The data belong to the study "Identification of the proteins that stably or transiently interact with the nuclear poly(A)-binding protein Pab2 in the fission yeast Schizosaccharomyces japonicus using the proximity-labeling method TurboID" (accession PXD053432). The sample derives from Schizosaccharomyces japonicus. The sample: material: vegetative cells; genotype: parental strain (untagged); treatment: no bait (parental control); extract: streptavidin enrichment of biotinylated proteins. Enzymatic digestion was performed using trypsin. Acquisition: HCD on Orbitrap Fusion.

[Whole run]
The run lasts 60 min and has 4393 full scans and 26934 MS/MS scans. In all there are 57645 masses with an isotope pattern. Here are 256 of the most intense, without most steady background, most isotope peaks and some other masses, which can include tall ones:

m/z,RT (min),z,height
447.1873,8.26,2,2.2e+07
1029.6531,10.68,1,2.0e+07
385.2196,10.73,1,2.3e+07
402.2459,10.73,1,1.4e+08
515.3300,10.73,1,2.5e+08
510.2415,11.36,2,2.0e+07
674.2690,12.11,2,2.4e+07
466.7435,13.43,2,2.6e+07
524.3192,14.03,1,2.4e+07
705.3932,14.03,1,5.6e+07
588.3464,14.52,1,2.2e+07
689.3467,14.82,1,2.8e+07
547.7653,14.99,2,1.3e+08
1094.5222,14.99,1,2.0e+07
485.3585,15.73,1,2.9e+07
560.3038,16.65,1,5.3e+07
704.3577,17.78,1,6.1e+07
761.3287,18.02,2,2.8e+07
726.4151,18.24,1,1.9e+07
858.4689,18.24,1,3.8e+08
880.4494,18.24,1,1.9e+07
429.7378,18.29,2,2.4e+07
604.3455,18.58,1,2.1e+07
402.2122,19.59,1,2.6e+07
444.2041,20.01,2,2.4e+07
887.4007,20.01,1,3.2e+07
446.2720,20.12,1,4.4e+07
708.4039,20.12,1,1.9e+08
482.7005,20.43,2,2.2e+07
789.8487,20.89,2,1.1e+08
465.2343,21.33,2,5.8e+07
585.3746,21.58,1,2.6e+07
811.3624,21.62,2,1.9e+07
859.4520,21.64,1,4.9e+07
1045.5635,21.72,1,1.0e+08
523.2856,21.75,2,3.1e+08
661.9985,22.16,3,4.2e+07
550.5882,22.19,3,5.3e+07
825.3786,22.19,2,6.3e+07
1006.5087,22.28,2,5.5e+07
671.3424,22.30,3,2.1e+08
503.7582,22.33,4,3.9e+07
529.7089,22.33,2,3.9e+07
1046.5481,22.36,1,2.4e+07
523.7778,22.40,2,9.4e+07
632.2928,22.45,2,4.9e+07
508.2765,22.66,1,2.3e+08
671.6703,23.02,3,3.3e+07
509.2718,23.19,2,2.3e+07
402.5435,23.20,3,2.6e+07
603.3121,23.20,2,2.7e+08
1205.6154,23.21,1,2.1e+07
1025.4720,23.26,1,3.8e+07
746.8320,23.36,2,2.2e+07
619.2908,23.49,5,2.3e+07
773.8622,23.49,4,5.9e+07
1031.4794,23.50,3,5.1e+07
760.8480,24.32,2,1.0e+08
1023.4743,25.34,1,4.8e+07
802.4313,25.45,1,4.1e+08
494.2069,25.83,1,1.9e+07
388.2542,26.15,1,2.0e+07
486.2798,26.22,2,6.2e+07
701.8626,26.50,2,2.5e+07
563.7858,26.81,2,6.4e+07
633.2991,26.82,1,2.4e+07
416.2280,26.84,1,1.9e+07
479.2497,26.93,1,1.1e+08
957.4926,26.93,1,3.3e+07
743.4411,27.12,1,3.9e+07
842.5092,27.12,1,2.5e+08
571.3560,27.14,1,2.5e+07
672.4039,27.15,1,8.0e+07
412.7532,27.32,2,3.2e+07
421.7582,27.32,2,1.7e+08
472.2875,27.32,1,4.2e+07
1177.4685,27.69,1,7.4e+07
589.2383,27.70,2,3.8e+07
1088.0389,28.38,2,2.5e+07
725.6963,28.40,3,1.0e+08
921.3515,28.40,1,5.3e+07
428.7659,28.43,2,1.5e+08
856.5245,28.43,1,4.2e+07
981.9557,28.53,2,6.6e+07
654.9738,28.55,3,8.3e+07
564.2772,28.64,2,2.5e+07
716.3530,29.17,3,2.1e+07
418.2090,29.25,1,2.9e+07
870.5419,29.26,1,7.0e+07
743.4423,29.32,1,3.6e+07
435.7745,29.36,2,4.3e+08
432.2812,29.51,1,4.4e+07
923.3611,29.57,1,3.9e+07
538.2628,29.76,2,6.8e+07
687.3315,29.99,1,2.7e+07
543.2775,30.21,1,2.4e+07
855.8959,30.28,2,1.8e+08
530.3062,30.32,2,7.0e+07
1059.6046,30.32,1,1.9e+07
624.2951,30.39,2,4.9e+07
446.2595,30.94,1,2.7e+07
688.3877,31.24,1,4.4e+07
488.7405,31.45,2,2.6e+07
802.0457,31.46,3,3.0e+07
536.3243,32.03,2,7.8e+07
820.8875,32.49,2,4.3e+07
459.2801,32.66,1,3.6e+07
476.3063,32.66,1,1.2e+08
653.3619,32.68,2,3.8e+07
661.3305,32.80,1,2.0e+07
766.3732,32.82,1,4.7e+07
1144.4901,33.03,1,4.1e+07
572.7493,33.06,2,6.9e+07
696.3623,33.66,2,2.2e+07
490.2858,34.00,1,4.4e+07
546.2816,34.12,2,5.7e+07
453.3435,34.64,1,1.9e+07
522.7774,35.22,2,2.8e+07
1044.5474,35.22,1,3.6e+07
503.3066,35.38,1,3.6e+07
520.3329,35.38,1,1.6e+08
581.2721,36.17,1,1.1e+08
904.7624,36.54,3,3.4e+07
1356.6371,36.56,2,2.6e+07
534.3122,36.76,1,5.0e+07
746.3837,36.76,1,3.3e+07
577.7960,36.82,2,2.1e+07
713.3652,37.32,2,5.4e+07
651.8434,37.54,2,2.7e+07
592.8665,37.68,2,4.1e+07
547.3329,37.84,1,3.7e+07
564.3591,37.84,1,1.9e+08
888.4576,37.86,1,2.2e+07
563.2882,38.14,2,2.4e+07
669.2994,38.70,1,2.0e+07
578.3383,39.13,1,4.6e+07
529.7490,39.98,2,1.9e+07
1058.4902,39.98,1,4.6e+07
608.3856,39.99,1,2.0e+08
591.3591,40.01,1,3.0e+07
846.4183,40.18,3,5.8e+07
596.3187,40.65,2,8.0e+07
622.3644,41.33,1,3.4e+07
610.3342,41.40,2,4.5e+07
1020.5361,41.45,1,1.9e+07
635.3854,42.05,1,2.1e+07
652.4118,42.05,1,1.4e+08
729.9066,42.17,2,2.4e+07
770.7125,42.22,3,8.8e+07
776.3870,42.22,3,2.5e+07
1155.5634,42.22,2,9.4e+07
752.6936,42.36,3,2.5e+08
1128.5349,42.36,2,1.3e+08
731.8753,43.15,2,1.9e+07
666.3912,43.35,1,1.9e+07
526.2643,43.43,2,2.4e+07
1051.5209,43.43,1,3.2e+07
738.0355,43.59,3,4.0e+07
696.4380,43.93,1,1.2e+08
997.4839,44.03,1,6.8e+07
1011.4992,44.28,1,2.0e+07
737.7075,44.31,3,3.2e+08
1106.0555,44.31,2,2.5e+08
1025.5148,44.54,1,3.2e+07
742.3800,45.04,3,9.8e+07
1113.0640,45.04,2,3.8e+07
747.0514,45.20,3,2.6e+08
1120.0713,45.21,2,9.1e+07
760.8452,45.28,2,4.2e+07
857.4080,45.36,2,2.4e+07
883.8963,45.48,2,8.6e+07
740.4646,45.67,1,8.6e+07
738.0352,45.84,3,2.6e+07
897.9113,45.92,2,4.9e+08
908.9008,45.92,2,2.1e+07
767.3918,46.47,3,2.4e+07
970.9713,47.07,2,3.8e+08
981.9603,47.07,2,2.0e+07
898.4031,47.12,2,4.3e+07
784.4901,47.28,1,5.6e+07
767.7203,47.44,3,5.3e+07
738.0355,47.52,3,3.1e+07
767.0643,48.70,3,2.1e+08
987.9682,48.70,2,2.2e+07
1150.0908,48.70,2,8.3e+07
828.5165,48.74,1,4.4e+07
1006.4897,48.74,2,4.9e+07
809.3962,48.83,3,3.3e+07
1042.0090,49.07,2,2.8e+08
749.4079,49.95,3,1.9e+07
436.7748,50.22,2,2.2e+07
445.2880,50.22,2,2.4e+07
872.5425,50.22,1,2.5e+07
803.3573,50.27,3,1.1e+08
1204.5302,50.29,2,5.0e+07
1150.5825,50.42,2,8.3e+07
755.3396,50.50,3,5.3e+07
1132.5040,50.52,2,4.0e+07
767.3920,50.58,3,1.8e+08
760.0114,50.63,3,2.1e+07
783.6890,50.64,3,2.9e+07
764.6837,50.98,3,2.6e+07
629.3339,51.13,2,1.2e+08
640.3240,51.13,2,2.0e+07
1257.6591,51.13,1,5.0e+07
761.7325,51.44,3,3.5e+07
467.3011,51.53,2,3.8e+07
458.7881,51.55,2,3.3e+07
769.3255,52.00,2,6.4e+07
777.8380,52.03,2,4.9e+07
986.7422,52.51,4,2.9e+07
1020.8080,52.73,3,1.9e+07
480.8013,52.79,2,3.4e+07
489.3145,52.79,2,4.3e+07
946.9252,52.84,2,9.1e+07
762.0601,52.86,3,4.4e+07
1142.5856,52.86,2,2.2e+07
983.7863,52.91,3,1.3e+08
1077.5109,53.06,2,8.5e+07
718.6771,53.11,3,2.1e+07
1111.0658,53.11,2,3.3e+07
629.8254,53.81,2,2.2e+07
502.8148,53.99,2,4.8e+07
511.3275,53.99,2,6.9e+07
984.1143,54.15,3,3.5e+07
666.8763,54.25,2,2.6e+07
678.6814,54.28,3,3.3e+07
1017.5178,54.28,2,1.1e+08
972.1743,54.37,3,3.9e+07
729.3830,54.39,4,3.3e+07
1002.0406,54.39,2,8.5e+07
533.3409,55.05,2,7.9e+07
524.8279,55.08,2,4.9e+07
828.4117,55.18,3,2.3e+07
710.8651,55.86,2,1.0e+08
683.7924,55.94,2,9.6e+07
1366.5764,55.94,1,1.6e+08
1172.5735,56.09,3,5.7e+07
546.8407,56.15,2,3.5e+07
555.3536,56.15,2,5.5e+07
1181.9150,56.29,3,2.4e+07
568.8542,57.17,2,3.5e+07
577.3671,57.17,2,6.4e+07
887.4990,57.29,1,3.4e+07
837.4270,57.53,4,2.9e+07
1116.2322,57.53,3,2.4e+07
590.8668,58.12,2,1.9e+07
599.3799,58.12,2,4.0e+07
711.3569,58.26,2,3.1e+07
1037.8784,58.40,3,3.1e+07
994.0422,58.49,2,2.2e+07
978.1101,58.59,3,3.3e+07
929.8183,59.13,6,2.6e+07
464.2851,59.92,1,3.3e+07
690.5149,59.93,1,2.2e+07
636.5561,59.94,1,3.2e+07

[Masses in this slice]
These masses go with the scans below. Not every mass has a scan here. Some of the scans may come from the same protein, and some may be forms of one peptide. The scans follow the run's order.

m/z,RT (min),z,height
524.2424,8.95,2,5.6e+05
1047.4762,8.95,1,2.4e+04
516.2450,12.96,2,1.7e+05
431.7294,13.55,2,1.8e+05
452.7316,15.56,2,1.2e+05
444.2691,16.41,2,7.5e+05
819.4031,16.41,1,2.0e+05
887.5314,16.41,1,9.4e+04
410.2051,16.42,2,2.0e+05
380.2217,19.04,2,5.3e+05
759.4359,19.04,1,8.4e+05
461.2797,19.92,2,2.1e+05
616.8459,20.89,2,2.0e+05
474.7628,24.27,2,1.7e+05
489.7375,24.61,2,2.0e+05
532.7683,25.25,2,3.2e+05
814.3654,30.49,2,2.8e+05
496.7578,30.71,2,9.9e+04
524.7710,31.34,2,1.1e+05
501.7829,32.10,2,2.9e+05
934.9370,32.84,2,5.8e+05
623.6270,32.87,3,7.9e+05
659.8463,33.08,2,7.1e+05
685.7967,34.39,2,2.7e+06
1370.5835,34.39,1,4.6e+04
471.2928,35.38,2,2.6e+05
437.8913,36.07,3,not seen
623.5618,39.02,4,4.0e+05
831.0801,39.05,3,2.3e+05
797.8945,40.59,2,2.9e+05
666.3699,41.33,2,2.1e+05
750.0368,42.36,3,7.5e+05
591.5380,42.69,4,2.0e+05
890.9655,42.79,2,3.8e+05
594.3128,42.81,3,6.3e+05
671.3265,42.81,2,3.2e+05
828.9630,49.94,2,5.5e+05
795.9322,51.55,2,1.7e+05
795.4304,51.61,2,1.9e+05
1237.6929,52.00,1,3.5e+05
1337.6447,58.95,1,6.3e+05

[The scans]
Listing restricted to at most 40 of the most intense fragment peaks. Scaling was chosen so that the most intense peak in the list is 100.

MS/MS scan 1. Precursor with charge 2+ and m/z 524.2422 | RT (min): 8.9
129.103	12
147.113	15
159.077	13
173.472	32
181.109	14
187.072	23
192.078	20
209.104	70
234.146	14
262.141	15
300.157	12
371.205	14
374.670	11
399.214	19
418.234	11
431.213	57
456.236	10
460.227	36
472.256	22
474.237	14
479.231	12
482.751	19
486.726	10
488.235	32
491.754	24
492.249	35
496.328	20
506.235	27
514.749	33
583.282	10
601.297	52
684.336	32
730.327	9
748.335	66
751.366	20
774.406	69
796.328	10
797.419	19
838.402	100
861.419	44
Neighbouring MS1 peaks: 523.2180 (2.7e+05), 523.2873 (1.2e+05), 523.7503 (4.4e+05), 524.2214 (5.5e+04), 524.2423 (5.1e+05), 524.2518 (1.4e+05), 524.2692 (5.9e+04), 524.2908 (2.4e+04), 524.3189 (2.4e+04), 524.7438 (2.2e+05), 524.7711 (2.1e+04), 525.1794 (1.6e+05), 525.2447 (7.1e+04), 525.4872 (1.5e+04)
Ion assignments: y1+ +K = 147.113 | y2+ +S = 234.146 | y3+ +H = 371.205 | y4+ +T = 472.256 | y5+ +E = 601.297 | y6+ +M(ox) = 748.335 | y6++ = 374.670 | y7+ +L = 861.419 | y7++ = 431.213 | b2+ +GE = 187.072 | b3+ +L = 300.157 | y1-H2O+ = 129.103 | y5-H2O+ = 583.282 | y6-CH4SO+ = 684.336 | y6-H2O+ = 730.327 | y7-CH4SO+ = 797.419 | y7-CH4SO++ = 399.214 | y8-H2O++ = 486.726 | b7-H2O+ = 796.328 | a2+ = 159.077 | precursor-CH4SO++ = 492.249
Sequence: GELM(ox)ETHSK
Est. probability: 99%
Protein: Elongation factor 3 (tef3, B6K119)

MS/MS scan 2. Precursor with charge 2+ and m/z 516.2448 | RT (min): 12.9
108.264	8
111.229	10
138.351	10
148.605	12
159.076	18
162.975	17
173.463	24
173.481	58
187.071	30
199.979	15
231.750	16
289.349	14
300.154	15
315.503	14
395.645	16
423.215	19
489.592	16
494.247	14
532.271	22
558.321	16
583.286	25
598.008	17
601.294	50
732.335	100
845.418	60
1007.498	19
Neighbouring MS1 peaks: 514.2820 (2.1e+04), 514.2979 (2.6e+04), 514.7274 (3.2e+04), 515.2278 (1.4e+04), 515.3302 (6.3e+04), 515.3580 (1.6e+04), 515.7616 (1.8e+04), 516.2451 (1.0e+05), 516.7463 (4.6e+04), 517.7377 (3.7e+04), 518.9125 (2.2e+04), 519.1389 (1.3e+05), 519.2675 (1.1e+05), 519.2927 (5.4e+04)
Against scan 1, this peptide measures about 15.99 Da lighter. The peaks in common include that scan's b2+, b3+ and y5+. Moved by the same mass, divided by the ion's charge: scan 1's y6+ to 732.335, y7+ to 845.418, y7++ to 423.215.
Ion assignments: y5+ = 601.294 | y6+ +M = 732.335 | y7+ +L = 845.418 | y7++ = 423.215 | b2+ +GE = 187.071 | b3+ +L = 300.154 | y5-H2O+ = 583.286 | a2+ = 159.076
Sequence: GELMETHSK
Est. probability: 90%
Protein: Elongation factor 3 (tef3, B6K119)

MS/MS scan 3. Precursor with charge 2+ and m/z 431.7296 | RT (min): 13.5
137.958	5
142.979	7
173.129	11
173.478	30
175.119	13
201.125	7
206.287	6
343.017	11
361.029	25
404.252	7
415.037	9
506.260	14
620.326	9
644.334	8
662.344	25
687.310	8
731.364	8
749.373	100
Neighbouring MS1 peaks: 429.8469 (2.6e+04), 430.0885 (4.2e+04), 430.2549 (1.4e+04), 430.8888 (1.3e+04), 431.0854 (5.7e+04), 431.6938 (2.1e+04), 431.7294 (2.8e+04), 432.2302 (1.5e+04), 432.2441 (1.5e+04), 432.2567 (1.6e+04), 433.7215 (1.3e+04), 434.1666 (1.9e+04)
Ion assignments: y4+ = 404.252 | y6+ +EE = 662.344 | y7+ +S = 749.373 | b2+ +IS = 201.125 | y6-H2O+ = 644.334 | y7-H2O+ = 731.364 | a2+ = 173.129
Sequence: ISEEASVK
Est. probability: 70%
Protein: homoisocitrate dehydrogenase (lys12, B6JVT5), if the peptide is right

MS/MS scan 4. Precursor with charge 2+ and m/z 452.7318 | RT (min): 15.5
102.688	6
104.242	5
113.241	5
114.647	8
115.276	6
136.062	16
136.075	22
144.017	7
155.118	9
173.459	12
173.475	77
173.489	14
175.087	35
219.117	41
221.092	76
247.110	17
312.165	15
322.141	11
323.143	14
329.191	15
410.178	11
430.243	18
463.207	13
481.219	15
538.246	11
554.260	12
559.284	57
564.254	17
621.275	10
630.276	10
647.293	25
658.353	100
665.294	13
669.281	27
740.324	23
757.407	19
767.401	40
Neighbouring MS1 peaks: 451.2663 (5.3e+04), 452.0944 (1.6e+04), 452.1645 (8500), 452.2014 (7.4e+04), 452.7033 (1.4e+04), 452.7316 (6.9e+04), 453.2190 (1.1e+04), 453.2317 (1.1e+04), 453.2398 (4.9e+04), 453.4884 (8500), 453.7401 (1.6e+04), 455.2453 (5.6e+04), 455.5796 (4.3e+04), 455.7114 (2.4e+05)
Ion assignments: y3+ +PGR = 329.191 | y4+ +T = 430.243 | y5+ +E = 559.284 | y6+ +V = 658.353 | y7+ +V = 757.407 | b2+ +M(ox)V = 247.110 | y3-NH3+ = 312.165 | a2+ = 219.117
Sequence: M(ox)VVETPGR
Est. probability: 99%
Protein: homoisocitrate dehydrogenase (lys12, B6JVT5)

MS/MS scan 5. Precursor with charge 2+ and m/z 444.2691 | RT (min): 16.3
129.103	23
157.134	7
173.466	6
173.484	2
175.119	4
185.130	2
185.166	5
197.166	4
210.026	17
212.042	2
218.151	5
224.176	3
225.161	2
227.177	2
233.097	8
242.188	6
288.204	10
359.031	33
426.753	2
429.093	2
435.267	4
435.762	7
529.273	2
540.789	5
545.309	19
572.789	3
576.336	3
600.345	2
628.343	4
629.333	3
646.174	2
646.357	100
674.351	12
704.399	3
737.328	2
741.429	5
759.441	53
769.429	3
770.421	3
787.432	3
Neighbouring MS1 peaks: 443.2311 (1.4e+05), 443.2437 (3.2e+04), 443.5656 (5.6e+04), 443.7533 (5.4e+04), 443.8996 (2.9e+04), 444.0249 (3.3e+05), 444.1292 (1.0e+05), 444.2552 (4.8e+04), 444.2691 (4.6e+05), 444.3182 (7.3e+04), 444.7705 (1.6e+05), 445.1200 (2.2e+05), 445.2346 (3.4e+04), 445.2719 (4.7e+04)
Ion assignments: y1+ +R = 175.119 | y2+ +L = 288.204 | y5+ +GAE = 545.309 | y6+ +T = 646.357 | y7+ +L = 759.441 | b2+ +KL = 242.188 | b6+ = 600.345 | y6-H2O+ = 628.343 | y6-NH3+ = 629.333 | y7-H2O+ = 741.429 | b2-H2O+ = 224.176 | b2-NH3+ = 225.161 | precursor-H2O++ = 435.267 | precursor-NH3++ = 435.762
Sequence: KLTGAELR
Est. probability: 99%
Protein: Elongation factor 3 (tef3, B6K119)

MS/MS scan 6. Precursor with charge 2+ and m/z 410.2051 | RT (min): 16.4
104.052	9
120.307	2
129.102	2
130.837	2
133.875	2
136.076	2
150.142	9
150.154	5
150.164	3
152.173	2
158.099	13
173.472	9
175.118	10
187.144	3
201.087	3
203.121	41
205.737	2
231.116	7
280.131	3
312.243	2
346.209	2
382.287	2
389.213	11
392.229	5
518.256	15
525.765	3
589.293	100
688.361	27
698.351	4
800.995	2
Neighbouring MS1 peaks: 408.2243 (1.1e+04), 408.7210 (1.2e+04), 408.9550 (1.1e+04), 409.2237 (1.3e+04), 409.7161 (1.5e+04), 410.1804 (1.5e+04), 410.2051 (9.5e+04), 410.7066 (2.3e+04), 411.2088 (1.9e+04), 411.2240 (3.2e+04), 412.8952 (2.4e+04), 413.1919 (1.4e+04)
Ion assignments: y1+ +R = 175.118 | y3+ +VD = 389.213 | y4+ +E = 518.256 | y5+ +A = 589.293 | y6+ +V = 688.361 | b2+ +MV = 231.116 | a2+ = 203.121 | AE internal = 201.087 | imm(M) = 104.052
Sequence: MVAEVDR
Est. probability: 99%
Protein: Elongation factor 3 (tef3, B6K119)

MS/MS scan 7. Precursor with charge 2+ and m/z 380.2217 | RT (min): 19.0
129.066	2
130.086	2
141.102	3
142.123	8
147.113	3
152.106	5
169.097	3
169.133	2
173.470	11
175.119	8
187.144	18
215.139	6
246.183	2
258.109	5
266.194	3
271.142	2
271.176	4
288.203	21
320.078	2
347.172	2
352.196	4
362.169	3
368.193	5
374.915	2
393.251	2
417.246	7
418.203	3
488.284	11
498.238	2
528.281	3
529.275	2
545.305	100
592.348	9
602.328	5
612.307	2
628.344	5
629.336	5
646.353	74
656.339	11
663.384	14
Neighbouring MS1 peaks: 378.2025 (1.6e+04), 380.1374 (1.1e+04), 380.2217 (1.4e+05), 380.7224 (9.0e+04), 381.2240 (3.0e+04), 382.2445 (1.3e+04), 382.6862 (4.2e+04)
Against scan 5, the neutral mass is about 128.09 Da lighter. The peaks in common include scan 5's y1+, y2+, y5+ and y6+.
Ion assignments: y1+ +R = 175.119 | y2+ +L = 288.203 | y3+ +E = 417.246 | y4+ +A = 488.284 | y5+ +G = 545.305 | y6+ +T = 646.353 | b2+ +LT = 215.139 | y2-NH3+ = 271.176 | y5-NH3+ = 528.281 | y6-H2O+ = 628.344 | a2+ = 187.144 | GA internal = 129.066 | GAE internal = 258.109
Sequence: LTGAELR
Est. probability: 99%
Protein: Elongation factor 3 (tef3, B6K119)

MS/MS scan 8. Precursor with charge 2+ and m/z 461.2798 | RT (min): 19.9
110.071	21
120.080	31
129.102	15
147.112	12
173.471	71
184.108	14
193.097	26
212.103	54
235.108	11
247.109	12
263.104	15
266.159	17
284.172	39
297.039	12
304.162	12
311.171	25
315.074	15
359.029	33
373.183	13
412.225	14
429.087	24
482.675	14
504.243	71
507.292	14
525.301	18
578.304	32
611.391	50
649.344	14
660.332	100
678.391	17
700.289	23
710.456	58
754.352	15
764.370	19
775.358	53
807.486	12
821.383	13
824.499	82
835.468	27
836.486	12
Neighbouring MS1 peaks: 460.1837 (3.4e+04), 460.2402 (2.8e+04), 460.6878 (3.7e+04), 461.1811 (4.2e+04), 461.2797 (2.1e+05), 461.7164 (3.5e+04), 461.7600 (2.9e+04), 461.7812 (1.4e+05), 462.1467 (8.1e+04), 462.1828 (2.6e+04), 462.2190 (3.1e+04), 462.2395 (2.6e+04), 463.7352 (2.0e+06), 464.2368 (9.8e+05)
Ion assignments: y1+ +K = 147.112 | y2+ +H = 284.172 | y5+ +TII = 611.391 | y6+ +V = 710.456 | y7+ +N = 824.499 | b2+ +PN = 212.103 | b3+ +V = 311.171 | b4+ +T = 412.225 | b5+ +I = 525.301 | y1-H2O+ = 129.102 | y2-H2O+ = 266.159 | y7-NH3+ = 807.486 | b5-H2O+ = 507.292 | a2+ = 184.108 | imm(H) = 110.071
Sequence: PNVTIIHK
Est. probability: 99%
Protein: homoisocitrate dehydrogenase (lys12, B6JVT5)

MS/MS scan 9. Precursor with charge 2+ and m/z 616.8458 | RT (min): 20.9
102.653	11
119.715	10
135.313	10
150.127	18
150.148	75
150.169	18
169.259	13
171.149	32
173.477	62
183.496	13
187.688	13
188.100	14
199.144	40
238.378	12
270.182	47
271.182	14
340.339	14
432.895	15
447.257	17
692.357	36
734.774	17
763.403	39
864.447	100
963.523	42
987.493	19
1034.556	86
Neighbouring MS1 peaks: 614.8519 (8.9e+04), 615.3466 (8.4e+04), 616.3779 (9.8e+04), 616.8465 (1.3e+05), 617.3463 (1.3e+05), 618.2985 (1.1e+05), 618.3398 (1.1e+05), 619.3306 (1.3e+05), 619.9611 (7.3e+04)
Ion assignments: y4+ = 447.257 | y7+ +SAS = 692.357 | y8+ +A = 763.403 | y9+ +T = 864.447 | y10+ +V = 963.523 | y11+ +A = 1034.556 | b2+ +VV = 199.144 | b3+ +A = 270.182 | a2+ = 171.149
Sequence: VVAVTASASSVNK
Est. probability: 99%
Protein: Pyrimidine-specific carbamoyl phosphate synthase-aspartate carbamoyl transferase (ura1, B6JX37)

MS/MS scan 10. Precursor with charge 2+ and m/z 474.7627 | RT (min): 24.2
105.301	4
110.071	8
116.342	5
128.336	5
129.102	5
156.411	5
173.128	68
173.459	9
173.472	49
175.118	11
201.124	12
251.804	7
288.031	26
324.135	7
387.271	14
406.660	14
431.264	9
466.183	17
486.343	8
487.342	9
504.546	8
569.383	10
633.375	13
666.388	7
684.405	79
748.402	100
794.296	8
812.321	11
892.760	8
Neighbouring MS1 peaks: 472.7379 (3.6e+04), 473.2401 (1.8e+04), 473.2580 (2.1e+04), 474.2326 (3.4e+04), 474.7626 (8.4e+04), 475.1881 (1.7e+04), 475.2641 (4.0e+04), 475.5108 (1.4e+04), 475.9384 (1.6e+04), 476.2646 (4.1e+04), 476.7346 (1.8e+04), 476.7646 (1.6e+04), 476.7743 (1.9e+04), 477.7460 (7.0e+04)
Ion assignments: y1+ +R = 175.118 | y3+ +IV = 387.271 | y4+ +V = 486.343 | y5+ +M(ox) = 633.375 | y6+ +D = 748.402 | b2+ +TV = 201.124 | y6-CH4SO+ = 684.405 | a2+ = 173.128
Sequence: TVDM(ox)VIVR
Est. probability: 99%
Protein: homoisocitrate dehydrogenase (lys12, B6JVT5)

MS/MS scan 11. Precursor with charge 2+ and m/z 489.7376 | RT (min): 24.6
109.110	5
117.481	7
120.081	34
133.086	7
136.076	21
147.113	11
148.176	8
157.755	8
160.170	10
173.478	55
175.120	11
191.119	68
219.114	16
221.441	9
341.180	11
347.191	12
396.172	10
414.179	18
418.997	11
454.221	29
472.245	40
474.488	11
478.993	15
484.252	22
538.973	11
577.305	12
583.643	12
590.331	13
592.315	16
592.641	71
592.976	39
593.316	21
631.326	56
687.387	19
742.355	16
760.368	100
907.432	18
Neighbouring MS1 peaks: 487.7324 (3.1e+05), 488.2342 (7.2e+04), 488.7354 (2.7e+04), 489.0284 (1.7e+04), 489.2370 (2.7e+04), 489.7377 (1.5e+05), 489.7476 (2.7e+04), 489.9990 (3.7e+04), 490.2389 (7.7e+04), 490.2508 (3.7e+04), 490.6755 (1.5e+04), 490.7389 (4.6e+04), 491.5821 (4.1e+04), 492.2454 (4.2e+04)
Ion assignments: y1+ +K = 147.113 | y3+ +AE = 347.191 | y4+ +H = 484.252 | y5+ +F = 631.326 | y6+ +E = 760.368 | y7+ +F = 907.432 | y7++ = 454.221 | b2+ +AF = 219.114 | y6-H2O+ = 742.355 | a2+ = 191.119 | EFH internal = 414.179 | imm(F) = 120.081
Sequence: AFEFHAEK
Est. probability: 99%
Protein: DUF1688 family protein (urg3, B6K7J6)

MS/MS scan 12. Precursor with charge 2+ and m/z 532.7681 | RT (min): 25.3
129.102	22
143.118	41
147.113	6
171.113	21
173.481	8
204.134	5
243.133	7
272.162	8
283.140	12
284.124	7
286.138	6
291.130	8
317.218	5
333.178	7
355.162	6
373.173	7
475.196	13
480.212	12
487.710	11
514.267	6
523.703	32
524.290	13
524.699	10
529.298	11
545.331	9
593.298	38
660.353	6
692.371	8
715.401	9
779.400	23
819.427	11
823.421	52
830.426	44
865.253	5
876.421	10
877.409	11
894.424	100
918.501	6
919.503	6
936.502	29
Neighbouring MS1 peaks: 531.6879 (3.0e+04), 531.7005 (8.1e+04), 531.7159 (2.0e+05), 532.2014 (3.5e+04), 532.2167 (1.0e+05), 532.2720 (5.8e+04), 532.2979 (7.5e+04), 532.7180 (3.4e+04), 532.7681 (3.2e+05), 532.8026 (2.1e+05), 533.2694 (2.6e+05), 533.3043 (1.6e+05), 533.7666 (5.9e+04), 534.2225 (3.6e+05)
Ion assignments: y1+ +K = 147.113 | y2+ +G = 204.134 | y3+ +E = 333.178 | y4+ +M(ox) = 480.212 | y5+ +L = 593.298 | y6+ +V = 692.371 | y7+ +S = 779.400 | y8+ +D = 894.424 | b2+ +AV = 171.113 | b3+ +D = 286.138 | b4+ +S = 373.173 | y1-H2O+ = 129.102 | y5-CH4SO+ = 529.298 | y7-CH4SO+ = 715.401 | y8-CH4SO+ = 830.426 | y8-H2O+ = 876.421 | y8-NH3+ = 877.409 | b4-H2O+ = 355.162 | a2+ = 143.118
Sequence: AVDSVLM(ox)EGK
Est. probability: 99%
Protein: homoisocitrate dehydrogenase (lys12, B6JVT5)
Looks chimeric with: KLYDVEAVK, charge 2, m/z 532.80; its peaks: y3+ = 317.218 | y5+ = 545.331 | y6+ = 660.353 | b7+ = 819.427 | y7+ = 823.421 | y8+ = 936.502

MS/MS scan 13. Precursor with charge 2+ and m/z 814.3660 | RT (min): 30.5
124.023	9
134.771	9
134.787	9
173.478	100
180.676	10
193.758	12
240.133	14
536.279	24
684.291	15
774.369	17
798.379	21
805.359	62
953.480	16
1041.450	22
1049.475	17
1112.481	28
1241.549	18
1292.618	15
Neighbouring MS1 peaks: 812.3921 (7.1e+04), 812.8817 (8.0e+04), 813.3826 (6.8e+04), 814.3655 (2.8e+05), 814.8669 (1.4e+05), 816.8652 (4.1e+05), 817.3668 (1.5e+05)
Ion assignments: y5+ = 536.279 | y7+ +FD = 798.379 | y9+ +DQ = 1041.450 | y10+ +A = 1112.481 | y11+ +E = 1241.549 | b12++ = 684.291 | b2-H2O+ = 240.133 | precursor-H2O++ = 805.359
Sequence: EKEEADQFDAFGNK
Est. probability: 90%
Protein: Elongation factor 3 (tef3, B6K119)

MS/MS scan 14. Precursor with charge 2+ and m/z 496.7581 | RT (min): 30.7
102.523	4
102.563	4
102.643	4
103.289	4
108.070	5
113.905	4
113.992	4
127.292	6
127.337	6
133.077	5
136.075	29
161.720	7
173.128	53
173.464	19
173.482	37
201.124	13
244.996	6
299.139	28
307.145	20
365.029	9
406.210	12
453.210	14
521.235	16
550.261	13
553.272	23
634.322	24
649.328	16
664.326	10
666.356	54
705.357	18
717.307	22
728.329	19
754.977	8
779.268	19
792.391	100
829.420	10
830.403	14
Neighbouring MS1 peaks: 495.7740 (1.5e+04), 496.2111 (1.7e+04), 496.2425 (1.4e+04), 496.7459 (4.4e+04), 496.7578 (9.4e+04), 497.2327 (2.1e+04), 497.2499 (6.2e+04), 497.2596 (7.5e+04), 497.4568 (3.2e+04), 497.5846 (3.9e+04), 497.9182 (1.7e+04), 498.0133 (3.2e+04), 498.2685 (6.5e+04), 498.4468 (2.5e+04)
Ion assignments: y2+ +C(cam)K = 307.145 | y3+ +V = 406.210 | y4+ +D = 521.235 | y5+ +L = 634.322 | y6+ +A = 705.357 | y7+ +S = 792.391 | b2+ +SL = 201.124 | a2+ = 173.128
Sequence: SLSALDVC(cam)K
Est. probability: 99%
Protein: DUF1688 family protein (urg3, B6K7J6)

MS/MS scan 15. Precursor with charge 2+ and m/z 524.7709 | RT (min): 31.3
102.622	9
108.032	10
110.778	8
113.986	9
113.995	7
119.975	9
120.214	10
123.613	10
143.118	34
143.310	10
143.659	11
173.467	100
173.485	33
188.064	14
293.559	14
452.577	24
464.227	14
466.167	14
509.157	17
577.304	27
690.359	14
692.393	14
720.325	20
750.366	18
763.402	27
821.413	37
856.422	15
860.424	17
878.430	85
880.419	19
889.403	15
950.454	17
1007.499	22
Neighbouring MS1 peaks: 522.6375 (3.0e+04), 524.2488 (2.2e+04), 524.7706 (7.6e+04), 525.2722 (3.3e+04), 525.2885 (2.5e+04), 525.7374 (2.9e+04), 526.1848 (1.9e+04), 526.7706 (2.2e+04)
Against scan 12, this peptide measures about 15.99 Da lighter. Shifted by that mass: scan 12's y4+ to 464.227, y5+ to 577.304, y7+ to 763.402, y8+ to 878.430.
Ion assignments: y4+ = 464.227 | y5+ +L = 577.304 | y7+ +SV = 763.402 | y8+ +D = 878.430 | y8-H2O+ = 860.424 | a2+ = 143.118
Sequence: AVDSVLMEGK
Est. probability: 90%
Protein: homoisocitrate dehydrogenase (lys12, B6JVT5)

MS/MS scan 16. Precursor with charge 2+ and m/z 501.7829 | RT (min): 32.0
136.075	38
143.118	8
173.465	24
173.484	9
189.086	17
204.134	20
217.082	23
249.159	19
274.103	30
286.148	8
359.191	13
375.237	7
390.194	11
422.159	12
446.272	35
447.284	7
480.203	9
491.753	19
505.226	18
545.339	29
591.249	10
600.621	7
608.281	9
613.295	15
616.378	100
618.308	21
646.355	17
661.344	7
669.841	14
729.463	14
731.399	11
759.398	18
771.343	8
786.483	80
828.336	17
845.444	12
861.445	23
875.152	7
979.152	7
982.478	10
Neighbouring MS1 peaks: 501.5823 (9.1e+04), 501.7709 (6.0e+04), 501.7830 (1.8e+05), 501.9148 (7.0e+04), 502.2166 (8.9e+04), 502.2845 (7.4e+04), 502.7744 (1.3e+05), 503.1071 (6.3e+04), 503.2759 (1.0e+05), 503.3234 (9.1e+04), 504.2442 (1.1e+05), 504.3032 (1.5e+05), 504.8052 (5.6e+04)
Ion assignments: y3+ +SLR = 375.237 | y4+ +A = 446.272 | y5+ +V = 545.339 | y6+ +A = 616.378 | y7+ +I = 729.463 | y8+ +G = 786.483 | b2+ +SE = 217.082 | b3+ +G = 274.103 | a2+ = 189.086
Sequence: SEGIAVASLR
Est. probability: 99%
Protein: DUF1688 family protein (urg3, B6K7J6)
Looks chimeric with: YLNEHNILDGEGK, charge 3, m/z 501.25; its peaks: y2+ = 204.134 | y5+ = 505.226 | y6+ = 618.308 | y7+ = 731.399 | b6+ = 771.343

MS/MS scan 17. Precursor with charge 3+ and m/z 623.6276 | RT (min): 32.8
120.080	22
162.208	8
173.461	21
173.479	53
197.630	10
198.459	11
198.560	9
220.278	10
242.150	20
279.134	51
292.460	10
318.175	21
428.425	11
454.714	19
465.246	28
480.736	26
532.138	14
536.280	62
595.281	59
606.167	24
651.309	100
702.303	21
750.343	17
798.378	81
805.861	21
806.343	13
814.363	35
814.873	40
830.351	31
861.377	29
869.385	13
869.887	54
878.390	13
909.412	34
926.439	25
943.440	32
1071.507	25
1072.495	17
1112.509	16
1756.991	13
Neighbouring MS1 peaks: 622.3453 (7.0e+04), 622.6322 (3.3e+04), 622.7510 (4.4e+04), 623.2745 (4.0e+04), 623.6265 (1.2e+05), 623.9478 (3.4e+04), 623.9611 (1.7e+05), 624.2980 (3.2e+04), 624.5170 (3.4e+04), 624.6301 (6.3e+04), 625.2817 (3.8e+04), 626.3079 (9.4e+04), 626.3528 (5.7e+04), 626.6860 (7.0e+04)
Ion assignments: y3+ +GNK = 318.175 | y4+ +F = 465.246 | y5+ +A = 536.280 | y6+ +D = 651.309 | y7+ +F = 798.378 | y8+ +Q = 926.439 | y10+ +AD = 1112.509 | y14++ = 814.363 | y15++ +Q = 878.390 | b2+ +IQ = 242.150 | b8+ = 943.440 | b9+ +Q = 1071.507 | y8-NH3+ = 909.412 | y8-H2O++ = 454.714 | y14-NH3++ = 805.861 | y15-H2O++ = 869.385 | y15-NH3++ = 869.887 | imm(F) = 120.080
Sequence: IQEKEEADQFDAFGNK
Est. probability: 99%
Protein: Elongation factor 3 (tef3, B6K119)

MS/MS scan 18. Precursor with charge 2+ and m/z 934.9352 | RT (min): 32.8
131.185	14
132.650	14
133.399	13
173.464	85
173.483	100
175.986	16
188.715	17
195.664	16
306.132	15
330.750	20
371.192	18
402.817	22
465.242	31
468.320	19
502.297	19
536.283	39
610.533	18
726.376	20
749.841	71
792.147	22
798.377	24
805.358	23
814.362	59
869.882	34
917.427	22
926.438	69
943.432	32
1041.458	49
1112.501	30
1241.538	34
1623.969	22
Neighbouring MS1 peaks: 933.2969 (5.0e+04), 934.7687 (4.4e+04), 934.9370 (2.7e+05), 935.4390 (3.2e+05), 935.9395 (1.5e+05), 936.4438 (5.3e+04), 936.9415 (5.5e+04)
The same neutral mass as scan 17, at another charge and at about the same time. Recurring here: scan 17's b8+, y4+, y5+, y7+, y8+, y10+ and y14++.
Ion assignments: y4+ = 465.242 | y5+ +A = 536.283 | y7+ +FD = 798.377 | y8+ +Q = 926.438 | y9+ +D = 1041.458 | y10+ +A = 1112.501 | y11+ +E = 1241.538 | y13++ +KE = 749.841 | y14++ +E = 814.362 | b3+ +IQE = 371.192 | b8+ = 943.432 | y14-H2O++ = 805.358 | y15-NH3++ = 869.882
Sequence: IQEKEEADQFDAFGNK
Est. probability: 99%
Protein: Elongation factor 3 (tef3, B6K119)

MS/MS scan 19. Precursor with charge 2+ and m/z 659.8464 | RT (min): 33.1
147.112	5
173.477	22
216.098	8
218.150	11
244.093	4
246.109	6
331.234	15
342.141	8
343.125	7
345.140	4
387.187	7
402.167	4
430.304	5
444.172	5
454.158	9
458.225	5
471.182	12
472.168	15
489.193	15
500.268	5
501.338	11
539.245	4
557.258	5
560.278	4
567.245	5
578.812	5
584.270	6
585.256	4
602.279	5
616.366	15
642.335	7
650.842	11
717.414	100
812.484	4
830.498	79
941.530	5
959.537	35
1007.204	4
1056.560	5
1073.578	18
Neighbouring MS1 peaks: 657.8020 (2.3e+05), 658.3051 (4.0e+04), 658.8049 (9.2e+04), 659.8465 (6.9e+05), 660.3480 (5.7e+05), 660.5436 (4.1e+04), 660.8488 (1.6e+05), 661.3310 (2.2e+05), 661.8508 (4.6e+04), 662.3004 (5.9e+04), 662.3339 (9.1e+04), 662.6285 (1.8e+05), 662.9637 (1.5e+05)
Ion assignments: y1+ +K = 147.112 | y2+ +A = 218.150 | y3+ +I = 331.234 | y4+ +V = 430.304 | y5+ +A = 501.338 | y6+ +D = 616.366 | y7+ +T = 717.414 | y8+ +I = 830.498 | y9+ +E = 959.537 | y10+ +N = 1073.578 | b3+ +SGT = 246.109 | b5+ +NE = 489.193 | b6+ +I = 602.279 | y8-H2O+ = 812.484 | y9-H2O+ = 941.530 | y10-NH3+ = 1056.560 | y11-H2O++ = 578.812 | b4-H2O+ = 342.141 | b4-NH3+ = 343.125 | b5-H2O+ = 471.182 | b5-NH3+ = 472.168 | b6-H2O+ = 584.270 | b6-NH3+ = 585.256 | precursor-H2O++ = 650.842 | TN internal = 216.098 | NE internal = 244.093 | TNE internal = 345.140 | TDAV internal = 387.187 | TNEI internal = 458.225
Sequence: SGTNEITDAVIAK
Est. probability: 99%
Protein: homoisocitrate dehydrogenase (lys12, B6JVT5)

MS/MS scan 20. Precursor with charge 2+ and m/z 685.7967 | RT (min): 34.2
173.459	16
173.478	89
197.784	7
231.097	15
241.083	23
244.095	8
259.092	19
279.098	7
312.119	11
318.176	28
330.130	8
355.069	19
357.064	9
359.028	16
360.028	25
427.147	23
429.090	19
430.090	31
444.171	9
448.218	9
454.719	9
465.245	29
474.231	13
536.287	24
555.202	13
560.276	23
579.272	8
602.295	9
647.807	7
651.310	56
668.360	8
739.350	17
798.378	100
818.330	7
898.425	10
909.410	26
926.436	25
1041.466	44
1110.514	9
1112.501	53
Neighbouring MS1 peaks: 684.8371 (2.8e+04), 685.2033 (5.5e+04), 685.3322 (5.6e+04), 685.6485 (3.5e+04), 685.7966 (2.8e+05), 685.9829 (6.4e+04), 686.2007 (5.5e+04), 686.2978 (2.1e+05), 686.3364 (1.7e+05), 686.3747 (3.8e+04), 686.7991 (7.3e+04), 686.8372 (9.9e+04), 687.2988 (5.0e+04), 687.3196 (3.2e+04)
Compared with scan 13, the neutral mass is about 257.14 Da lighter. Recurring here: that scan's y5+, y7+, y9+ and y10+.
Ion assignments: y3+ +GNK = 318.176 | y4+ +F = 465.245 | y5+ +A = 536.287 | y6+ +D = 651.310 | y7+ +F = 798.378 | y8+ +Q = 926.436 | y9+ +D = 1041.466 | y10+ +A = 1112.501 | b2+ +EE = 259.092 | b3+ +A = 330.130 | y4-NH3+ = 448.218 | y8-NH3+ = 909.410 | y8-H2O++ = 454.719 | b2-H2O+ = 241.083 | b3-H2O+ = 312.119 | b4-H2O+ = 427.147 | b5-H2O+ = 555.202 | a2+ = 231.097 | EADQ internal = 444.171
Sequence: EEADQFDAFGNK
Est. probability: 99%
Protein: Elongation factor 3 (tef3, B6K119)

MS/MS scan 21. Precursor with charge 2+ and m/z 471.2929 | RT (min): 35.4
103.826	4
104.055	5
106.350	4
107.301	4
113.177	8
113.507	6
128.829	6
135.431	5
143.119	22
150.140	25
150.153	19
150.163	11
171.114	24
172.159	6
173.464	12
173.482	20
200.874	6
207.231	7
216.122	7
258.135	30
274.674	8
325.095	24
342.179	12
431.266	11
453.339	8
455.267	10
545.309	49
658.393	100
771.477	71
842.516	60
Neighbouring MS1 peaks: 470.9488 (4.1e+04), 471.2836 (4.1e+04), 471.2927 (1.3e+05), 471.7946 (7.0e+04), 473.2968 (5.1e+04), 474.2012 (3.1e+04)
Ion assignments: y4+ = 431.266 | y5+ +N = 545.309 | y6+ +L = 658.393 | y7+ +I = 771.477 | y8+ +A = 842.516 | b2+ +VA = 171.114 | a2+ = 143.119 | LNN internal = 342.179 | ILNN internal = 455.267
Sequence: VAILNNLGK
Est. probability: 99%
Protein: DUF1688 family protein (urg3, B6K7J6)

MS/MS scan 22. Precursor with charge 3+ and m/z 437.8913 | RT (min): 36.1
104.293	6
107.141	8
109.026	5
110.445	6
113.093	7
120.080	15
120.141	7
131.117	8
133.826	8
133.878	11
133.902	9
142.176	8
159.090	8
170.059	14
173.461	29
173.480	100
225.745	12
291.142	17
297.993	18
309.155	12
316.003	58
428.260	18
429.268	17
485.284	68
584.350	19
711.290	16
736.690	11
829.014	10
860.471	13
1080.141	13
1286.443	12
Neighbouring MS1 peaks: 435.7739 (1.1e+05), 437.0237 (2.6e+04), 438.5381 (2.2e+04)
Ion assignments: y4+ = 428.260 | y5+ +G = 485.284 | y6+ +V = 584.350 | y8+ +FE = 860.471 | b5-NH3+ = 711.290 | imm(F) = 120.080 | imm(W) = 159.090
Sequence: WQHFEVGGVPR
Est. probability: 90%
Protein: DUF1688 family protein (urg3, B6K7J6)

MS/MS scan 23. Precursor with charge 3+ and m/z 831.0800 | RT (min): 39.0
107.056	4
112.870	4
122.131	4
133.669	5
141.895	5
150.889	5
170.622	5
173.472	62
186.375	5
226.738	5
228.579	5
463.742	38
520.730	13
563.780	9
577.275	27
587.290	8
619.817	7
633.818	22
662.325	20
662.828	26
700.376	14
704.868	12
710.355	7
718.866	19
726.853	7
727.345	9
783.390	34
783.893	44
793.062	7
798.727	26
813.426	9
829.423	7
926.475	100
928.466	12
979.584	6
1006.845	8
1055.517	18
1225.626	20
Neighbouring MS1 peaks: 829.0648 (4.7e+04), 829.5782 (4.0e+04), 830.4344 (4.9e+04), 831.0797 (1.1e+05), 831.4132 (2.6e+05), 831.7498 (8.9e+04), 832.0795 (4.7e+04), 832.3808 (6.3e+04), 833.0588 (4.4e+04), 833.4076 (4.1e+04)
Ion assignments: y5+ = 587.290 | y6+ +L = 700.376 | y7+ +E = 829.423 | y8+ +P = 926.475 | y8++ = 463.742 | y9+ +E = 1055.517 | y11+ +GL = 1225.626 | b8++ = 520.730 | b9++ +L = 577.275 | b10++ +L = 633.818 | b11++ +G = 662.325 | b12++ +L = 718.866 | b13++ +E = 783.390 | b12-NH3++ = 710.355 | b11++ M+1 = 662.828 | b13++ M+1 = 783.893
Sequence: KEIEEHC(cam)NLLGLEPELTSHSR
Est. probability: 90%
Protein: Elongation factor 3 (tef3, B6K119)

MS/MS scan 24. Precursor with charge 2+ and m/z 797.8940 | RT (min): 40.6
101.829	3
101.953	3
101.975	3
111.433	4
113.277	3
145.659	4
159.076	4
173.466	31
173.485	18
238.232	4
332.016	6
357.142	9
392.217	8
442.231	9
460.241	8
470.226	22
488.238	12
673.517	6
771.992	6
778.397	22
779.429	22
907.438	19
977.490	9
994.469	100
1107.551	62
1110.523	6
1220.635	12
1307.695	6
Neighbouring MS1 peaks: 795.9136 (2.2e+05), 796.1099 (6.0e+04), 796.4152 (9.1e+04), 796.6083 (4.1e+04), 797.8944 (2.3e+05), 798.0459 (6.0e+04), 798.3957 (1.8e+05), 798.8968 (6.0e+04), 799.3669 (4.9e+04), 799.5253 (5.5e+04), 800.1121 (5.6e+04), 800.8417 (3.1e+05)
Ion assignments: y4+ = 392.217 | y8+ = 778.397 | y9+ +E = 907.438 | y10+ +S = 994.469 | y11+ +I = 1107.551 | y12+ +L = 1220.635 | y13+ +S = 1307.695 | b2+ +SA = 159.076 | b5+ +ESL = 488.238 | b4-H2O+ = 357.142 | b5-H2O+ = 470.226 | a5+ = 460.241
Sequence: SAESLISESDALSSAK
Est. probability: 99%
Protein: Pyrimidine-specific carbamoyl phosphate synthase-aspartate carbamoyl transferase (ura1, B6JX37)

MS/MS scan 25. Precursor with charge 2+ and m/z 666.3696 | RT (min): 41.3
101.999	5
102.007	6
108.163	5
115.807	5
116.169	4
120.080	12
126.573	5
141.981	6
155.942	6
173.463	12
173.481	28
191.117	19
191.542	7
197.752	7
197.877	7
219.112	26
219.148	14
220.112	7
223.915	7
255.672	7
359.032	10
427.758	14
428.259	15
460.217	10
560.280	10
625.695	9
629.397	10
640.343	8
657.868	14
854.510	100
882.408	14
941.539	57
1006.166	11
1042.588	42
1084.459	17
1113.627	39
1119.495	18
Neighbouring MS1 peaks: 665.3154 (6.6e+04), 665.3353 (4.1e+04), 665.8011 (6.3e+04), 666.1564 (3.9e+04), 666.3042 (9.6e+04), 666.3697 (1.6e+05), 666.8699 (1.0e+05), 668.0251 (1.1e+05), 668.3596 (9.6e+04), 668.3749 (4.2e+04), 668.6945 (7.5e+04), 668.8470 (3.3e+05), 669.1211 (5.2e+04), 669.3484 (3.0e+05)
Ion assignments: y5+ = 629.397 | y7+ +PQ = 854.510 | y7++ = 427.758 | y8+ +S = 941.539 | y9+ +T = 1042.588 | y10+ +A = 1113.627 | b2+ +AF = 219.112 | b5-H2O+ = 460.217 | a2+ = 191.117 | imm(F) = 120.080 | y7++ M+1 = 428.259
Sequence: AFATSPQVLIER
Est. probability: 90%
Protein: Pyrimidine-specific carbamoyl phosphate synthase-aspartate carbamoyl transferase (ura1, B6JX37)

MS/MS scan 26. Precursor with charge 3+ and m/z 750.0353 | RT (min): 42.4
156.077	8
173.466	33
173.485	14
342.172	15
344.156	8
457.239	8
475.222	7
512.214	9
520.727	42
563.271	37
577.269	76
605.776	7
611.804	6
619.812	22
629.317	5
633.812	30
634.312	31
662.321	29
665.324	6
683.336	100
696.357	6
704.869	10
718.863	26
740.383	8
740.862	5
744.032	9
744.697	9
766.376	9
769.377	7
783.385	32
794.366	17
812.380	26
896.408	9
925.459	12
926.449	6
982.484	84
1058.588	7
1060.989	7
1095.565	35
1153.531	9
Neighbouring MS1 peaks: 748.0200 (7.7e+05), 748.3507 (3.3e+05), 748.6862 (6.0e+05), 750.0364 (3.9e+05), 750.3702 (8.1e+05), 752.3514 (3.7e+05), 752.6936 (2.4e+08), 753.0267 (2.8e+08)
Against scan 23, this peptide measures about 243.13 Da lighter. Shared peaks include scan 23's b8++, b9++, b10++, b11++, b12++ and b13++. Shifted by that mass, divided by the ion's charge: scan 23's y5+ to 344.156 (y3+ here), y6+ to 457.239 (y4+ here), y8+ to 683.336 (y6+ here), y8++ to 342.172 (y6++ here), y9+ to 812.380 (y7+ here).
Ion assignments: y1+ +H = 156.077 | y3+ +TS = 344.156 | y4+ +L = 457.239 | y6+ +PE = 683.336 | y6++ = 342.172 | y7+ +E = 812.380 | y8+ +L = 925.459 | y9+ +G = 982.484 | y10+ +L = 1095.565 | b5+ = 629.317 | b6+ +H = 766.376 | b8++ +C(cam)N = 520.727 | b9+ +L = 1153.531 | b9++ = 577.269 | b10++ +L = 633.812 | b11++ +G = 662.321 | b12++ +L = 718.863 | b13++ +E = 783.385 | y6-H2O+ = 665.324 | y7-H2O+ = 794.366 | b8-NH3++ = 512.214 | precursor-H2O+++ = 744.032 | b10++ M+1 = 634.312
Sequence: KEIEEHC(cam)NLLGLEPELTSH
Est. probability: 99%
Protein: Elongation factor 3 (tef3, B6K119)

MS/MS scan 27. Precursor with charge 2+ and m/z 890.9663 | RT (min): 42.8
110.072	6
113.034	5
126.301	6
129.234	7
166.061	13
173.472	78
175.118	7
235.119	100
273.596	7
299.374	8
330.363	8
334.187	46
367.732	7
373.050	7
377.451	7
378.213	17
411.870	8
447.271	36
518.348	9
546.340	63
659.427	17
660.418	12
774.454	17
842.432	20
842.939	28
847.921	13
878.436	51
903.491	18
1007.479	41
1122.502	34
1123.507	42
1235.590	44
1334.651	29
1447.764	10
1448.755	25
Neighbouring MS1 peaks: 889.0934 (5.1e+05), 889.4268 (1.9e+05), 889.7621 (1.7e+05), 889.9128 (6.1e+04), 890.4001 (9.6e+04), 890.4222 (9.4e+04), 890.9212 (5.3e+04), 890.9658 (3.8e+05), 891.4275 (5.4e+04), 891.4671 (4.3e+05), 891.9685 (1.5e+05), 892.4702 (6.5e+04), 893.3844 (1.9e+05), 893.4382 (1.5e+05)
Ion assignments: y1+ +R = 175.118 | y7+ = 878.436 | y8+ +E = 1007.479 | y9+ +D = 1122.502 | y10+ +L = 1235.590 | y11+ +V = 1334.651 | y14++ +HVI = 842.432 | b2+ +PH = 235.119 | b3+ +V = 334.187 | b4+ +I = 447.271 | b5+ +V = 546.340 | b6+ +L = 659.427 | b7+ +D = 774.454 | b8+ +E = 903.491 | a5+ = 518.348 | imm(H) = 110.072 | y14++ M+1 = 842.939 | y9+ M+1 = 1123.507
Sequence: PHVIVLDEPTNYLDR
Est. probability: 99%
Protein: Elongation factor 3 (tef3, B6K119)

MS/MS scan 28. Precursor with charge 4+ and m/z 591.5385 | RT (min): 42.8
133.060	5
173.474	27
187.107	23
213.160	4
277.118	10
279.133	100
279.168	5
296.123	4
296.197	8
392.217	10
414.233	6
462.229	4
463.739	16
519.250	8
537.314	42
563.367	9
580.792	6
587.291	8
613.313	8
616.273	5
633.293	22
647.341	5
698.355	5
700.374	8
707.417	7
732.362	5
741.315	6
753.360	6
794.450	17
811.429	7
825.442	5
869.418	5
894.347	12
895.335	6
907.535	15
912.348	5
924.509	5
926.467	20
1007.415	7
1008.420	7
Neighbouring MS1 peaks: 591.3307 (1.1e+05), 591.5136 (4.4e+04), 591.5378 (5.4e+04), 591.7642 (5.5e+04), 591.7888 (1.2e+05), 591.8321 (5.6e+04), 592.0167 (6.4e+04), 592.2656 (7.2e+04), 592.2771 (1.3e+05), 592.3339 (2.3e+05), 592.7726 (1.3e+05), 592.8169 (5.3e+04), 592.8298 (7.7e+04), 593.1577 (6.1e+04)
Against scan 23, this peptide measures about 128.09 Da lighter. The peaks in common include that scan's y5+, y6+, y8+ and y8++.
Ion assignments: y5+ = 587.291 | y6+ +L = 700.374 | y8+ +PE = 926.467 | y8++ = 463.739 | y11++ +GLE = 613.313 | b7+ = 912.348 | y9-H2O++ = 519.250 | b7-H2O+ = 894.347
Sequence: EIEEHC(cam)NLLGLEPELTSHSR
Est. probability: 90%
Protein: Elongation factor 3 (tef3, B6K119)

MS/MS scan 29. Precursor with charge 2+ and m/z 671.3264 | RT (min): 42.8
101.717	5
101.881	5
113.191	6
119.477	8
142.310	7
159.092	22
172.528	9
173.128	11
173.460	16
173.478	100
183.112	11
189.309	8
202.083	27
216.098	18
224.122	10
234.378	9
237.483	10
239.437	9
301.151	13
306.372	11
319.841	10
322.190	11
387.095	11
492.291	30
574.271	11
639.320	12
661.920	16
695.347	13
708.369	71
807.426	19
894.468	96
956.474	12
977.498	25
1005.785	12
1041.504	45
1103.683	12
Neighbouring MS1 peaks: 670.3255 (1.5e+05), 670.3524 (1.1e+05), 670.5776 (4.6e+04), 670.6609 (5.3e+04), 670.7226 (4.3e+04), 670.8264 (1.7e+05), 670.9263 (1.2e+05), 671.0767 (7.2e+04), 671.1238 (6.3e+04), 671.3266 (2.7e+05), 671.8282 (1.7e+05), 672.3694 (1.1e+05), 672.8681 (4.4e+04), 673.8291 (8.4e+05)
Ion assignments: y2+ +FR = 322.190 | y4+ +GL = 492.291 | y6+ +TD = 708.369 | y8+ +SV = 894.468 | y9+ +M(ox) = 1041.504 | b2+ +SN = 202.083 | b3+ +V = 301.151 | b10-CH4SO+ = 956.474
Sequence: SNVM(ox)SVTDGLFR
Est. probability: 99%
Protein: homoisocitrate dehydrogenase (lys12, B6JVT5)

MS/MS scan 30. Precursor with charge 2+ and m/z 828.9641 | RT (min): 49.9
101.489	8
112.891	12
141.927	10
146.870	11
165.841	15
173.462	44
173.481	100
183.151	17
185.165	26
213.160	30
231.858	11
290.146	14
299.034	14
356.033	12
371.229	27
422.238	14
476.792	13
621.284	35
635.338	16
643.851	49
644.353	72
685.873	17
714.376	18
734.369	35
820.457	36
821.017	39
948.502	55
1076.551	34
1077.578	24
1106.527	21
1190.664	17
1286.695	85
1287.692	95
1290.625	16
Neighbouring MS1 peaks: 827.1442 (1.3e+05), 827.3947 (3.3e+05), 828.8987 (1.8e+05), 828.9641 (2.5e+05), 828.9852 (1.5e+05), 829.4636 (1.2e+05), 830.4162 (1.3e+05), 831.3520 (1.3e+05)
Ion assignments: y2+ +DR = 290.146 | y5+ +TTE = 621.284 | y6+ +I = 734.369 | y8+ +TI = 948.502 | y9+ +Q = 1076.551 | y11+ +PI = 1286.695 | y11++ = 643.851 | b2+ +VL = 213.160 | b4+ +GT = 371.229 | y11-NH3++ = 635.338 | y13-NH3++ = 714.376 | a2+ = 185.165 | y11++ M+1 = 644.353 | y11+ M+1 = 1287.692
Sequence: VLGTPIQTIITTEDR
Est. probability: 98%
Protein: Pyrimidine-specific carbamoyl phosphate synthase-aspartate carbamoyl transferase (ura1, B6JX37)

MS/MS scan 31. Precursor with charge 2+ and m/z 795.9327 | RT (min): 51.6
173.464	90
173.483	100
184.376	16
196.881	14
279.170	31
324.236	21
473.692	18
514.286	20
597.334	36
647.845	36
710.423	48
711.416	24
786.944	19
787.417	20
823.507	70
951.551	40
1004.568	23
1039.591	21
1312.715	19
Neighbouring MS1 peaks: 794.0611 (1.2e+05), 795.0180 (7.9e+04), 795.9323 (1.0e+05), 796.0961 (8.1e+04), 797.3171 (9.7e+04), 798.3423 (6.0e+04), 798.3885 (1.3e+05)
Ion assignments: y2+ +LF = 279.170 | b7+ = 597.334 | b8+ +L = 710.423 | b9+ +I = 823.507 | b10+ +Q = 951.551 | b14-NH3++ = 647.845
Sequence: KGGGSPILIQSDGTLF isolated at M+1
Est. probability: 90%
Protein: DUF1688 family protein (urg3, B6K7J6)

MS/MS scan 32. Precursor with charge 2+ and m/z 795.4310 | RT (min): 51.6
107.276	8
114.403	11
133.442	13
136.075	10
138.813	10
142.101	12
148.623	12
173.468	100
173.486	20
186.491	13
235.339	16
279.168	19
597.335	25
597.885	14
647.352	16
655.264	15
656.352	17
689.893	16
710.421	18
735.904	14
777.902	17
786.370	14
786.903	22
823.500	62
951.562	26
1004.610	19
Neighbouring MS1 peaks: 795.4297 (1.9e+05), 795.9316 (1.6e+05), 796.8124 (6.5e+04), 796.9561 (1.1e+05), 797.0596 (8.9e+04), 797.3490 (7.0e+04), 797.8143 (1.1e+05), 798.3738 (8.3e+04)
Ion assignments: y2+ +LF = 279.168 | b7+ = 597.335 | b8+ +L = 710.421 | b9+ +I = 823.500 | b10+ +Q = 951.562 | b14++ = 656.352 | b14-H2O++ = 647.352 | precursor-NH3++ = 786.903
Sequence: KGGGSPILIQSDGTLF
Est. probability: 90%
Protein: DUF1688 family protein (urg3, B6K7J6)

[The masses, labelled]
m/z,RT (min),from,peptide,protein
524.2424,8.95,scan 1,GELM(ox)ETHSK,tef3
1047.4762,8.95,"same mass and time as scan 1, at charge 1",GELM(ox)ETHSK,tef3
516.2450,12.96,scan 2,GELMETHSK,tef3
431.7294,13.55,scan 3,ISEEASVK (uncertain),"lys12, if the peptide is right"
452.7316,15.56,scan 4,M(ox)VVETPGR,lys12
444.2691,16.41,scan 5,KLTGAELR,tef3
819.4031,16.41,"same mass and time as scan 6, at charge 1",MVAEVDR,tef3
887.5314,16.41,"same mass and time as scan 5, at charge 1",KLTGAELR,tef3
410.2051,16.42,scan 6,MVAEVDR,tef3
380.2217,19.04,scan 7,LTGAELR,tef3
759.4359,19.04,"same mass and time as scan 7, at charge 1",LTGAELR,tef3
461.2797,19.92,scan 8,PNVTIIHK,lys12
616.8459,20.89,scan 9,VVAVTASASSVNK,ura1
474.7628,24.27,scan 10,TVDM(ox)VIVR,lys12
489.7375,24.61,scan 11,AFEFHAEK,urg3
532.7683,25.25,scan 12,AVDSVLM(ox)EGK,lys12
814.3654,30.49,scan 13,EKEEADQFDAFGNK,tef3
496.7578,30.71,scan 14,SLSALDVC(cam)K,urg3
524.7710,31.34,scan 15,AVDSVLMEGK,lys12
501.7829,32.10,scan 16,SEGIAVASLR,urg3
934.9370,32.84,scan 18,IQEKEEADQFDAFGNK,tef3
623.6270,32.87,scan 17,IQEKEEADQFDAFGNK,tef3
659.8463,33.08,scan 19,SGTNEITDAVIAK,lys12
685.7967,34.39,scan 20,EEADQFDAFGNK,tef3
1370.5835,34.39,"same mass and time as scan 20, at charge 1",EEADQFDAFGNK,tef3
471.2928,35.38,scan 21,VAILNNLGK,urg3
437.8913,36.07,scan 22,WQHFEVGGVPR,urg3
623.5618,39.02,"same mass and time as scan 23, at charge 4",KEIEEHC(cam)NLLGLEPELTSHSR,tef3
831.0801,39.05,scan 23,KEIEEHC(cam)NLLGLEPELTSHSR,tef3
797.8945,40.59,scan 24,SAESLISESDALSSAK,ura1
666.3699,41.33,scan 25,AFATSPQVLIER,ura1
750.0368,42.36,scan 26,KEIEEHC(cam)NLLGLEPELTSH,tef3
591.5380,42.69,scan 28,EIEEHC(cam)NLLGLEPELTSHSR,tef3
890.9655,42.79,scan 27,PHVIVLDEPTNYLDR,tef3
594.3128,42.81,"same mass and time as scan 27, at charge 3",PHVIVLDEPTNYLDR,tef3
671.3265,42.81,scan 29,SNVM(ox)SVTDGLFR,lys12
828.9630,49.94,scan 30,VLGTPIQTIITTEDR,ura1
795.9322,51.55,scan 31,KGGGSPILIQSDGTLF isolated at M+1,urg3
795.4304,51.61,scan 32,KGGGSPILIQSDGTLF,urg3
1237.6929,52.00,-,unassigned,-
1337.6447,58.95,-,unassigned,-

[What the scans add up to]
- Scans 1, 2, 5, 6, 7, 13, 17, 18, 20, 23, 26, 27 and 28: 11 peptides of Elongation factor 3 (tef3, B6K119). These scans cover residues 851-866, 881-901, 923-937, 996-1011 and 1020-1027 of its 1048 residues.
- Scans 4, 8, 10, 12, 15, 19 and 29: 6 peptides of homoisocitrate dehydrogenase (lys12, B6JVT5). These scans cover residues 119-126, 139-146, 189-208, 328-337 and 347-359 of its 361 residues. Scan 3 may belong here too.
- Scans 9, 24, 25 and 30: 4 peptides of Pyrimidine-specific carbamoyl phosphate synthase-aspartate carbamoyl transferase (ura1, B6JX37). These scans cover residues 577-591, 657-668, 1574-1589 and 1995-2007 of its 2231 residues.
- Scans 11, 14, 16, 21, 22, 31 and 32: 6 peptides of DUF1688 family protein (urg3, B6K7J6). These scans cover residues 34-41, 70-80, 93-101, 133-142, 191-199 and 384-399 of its 399 residues.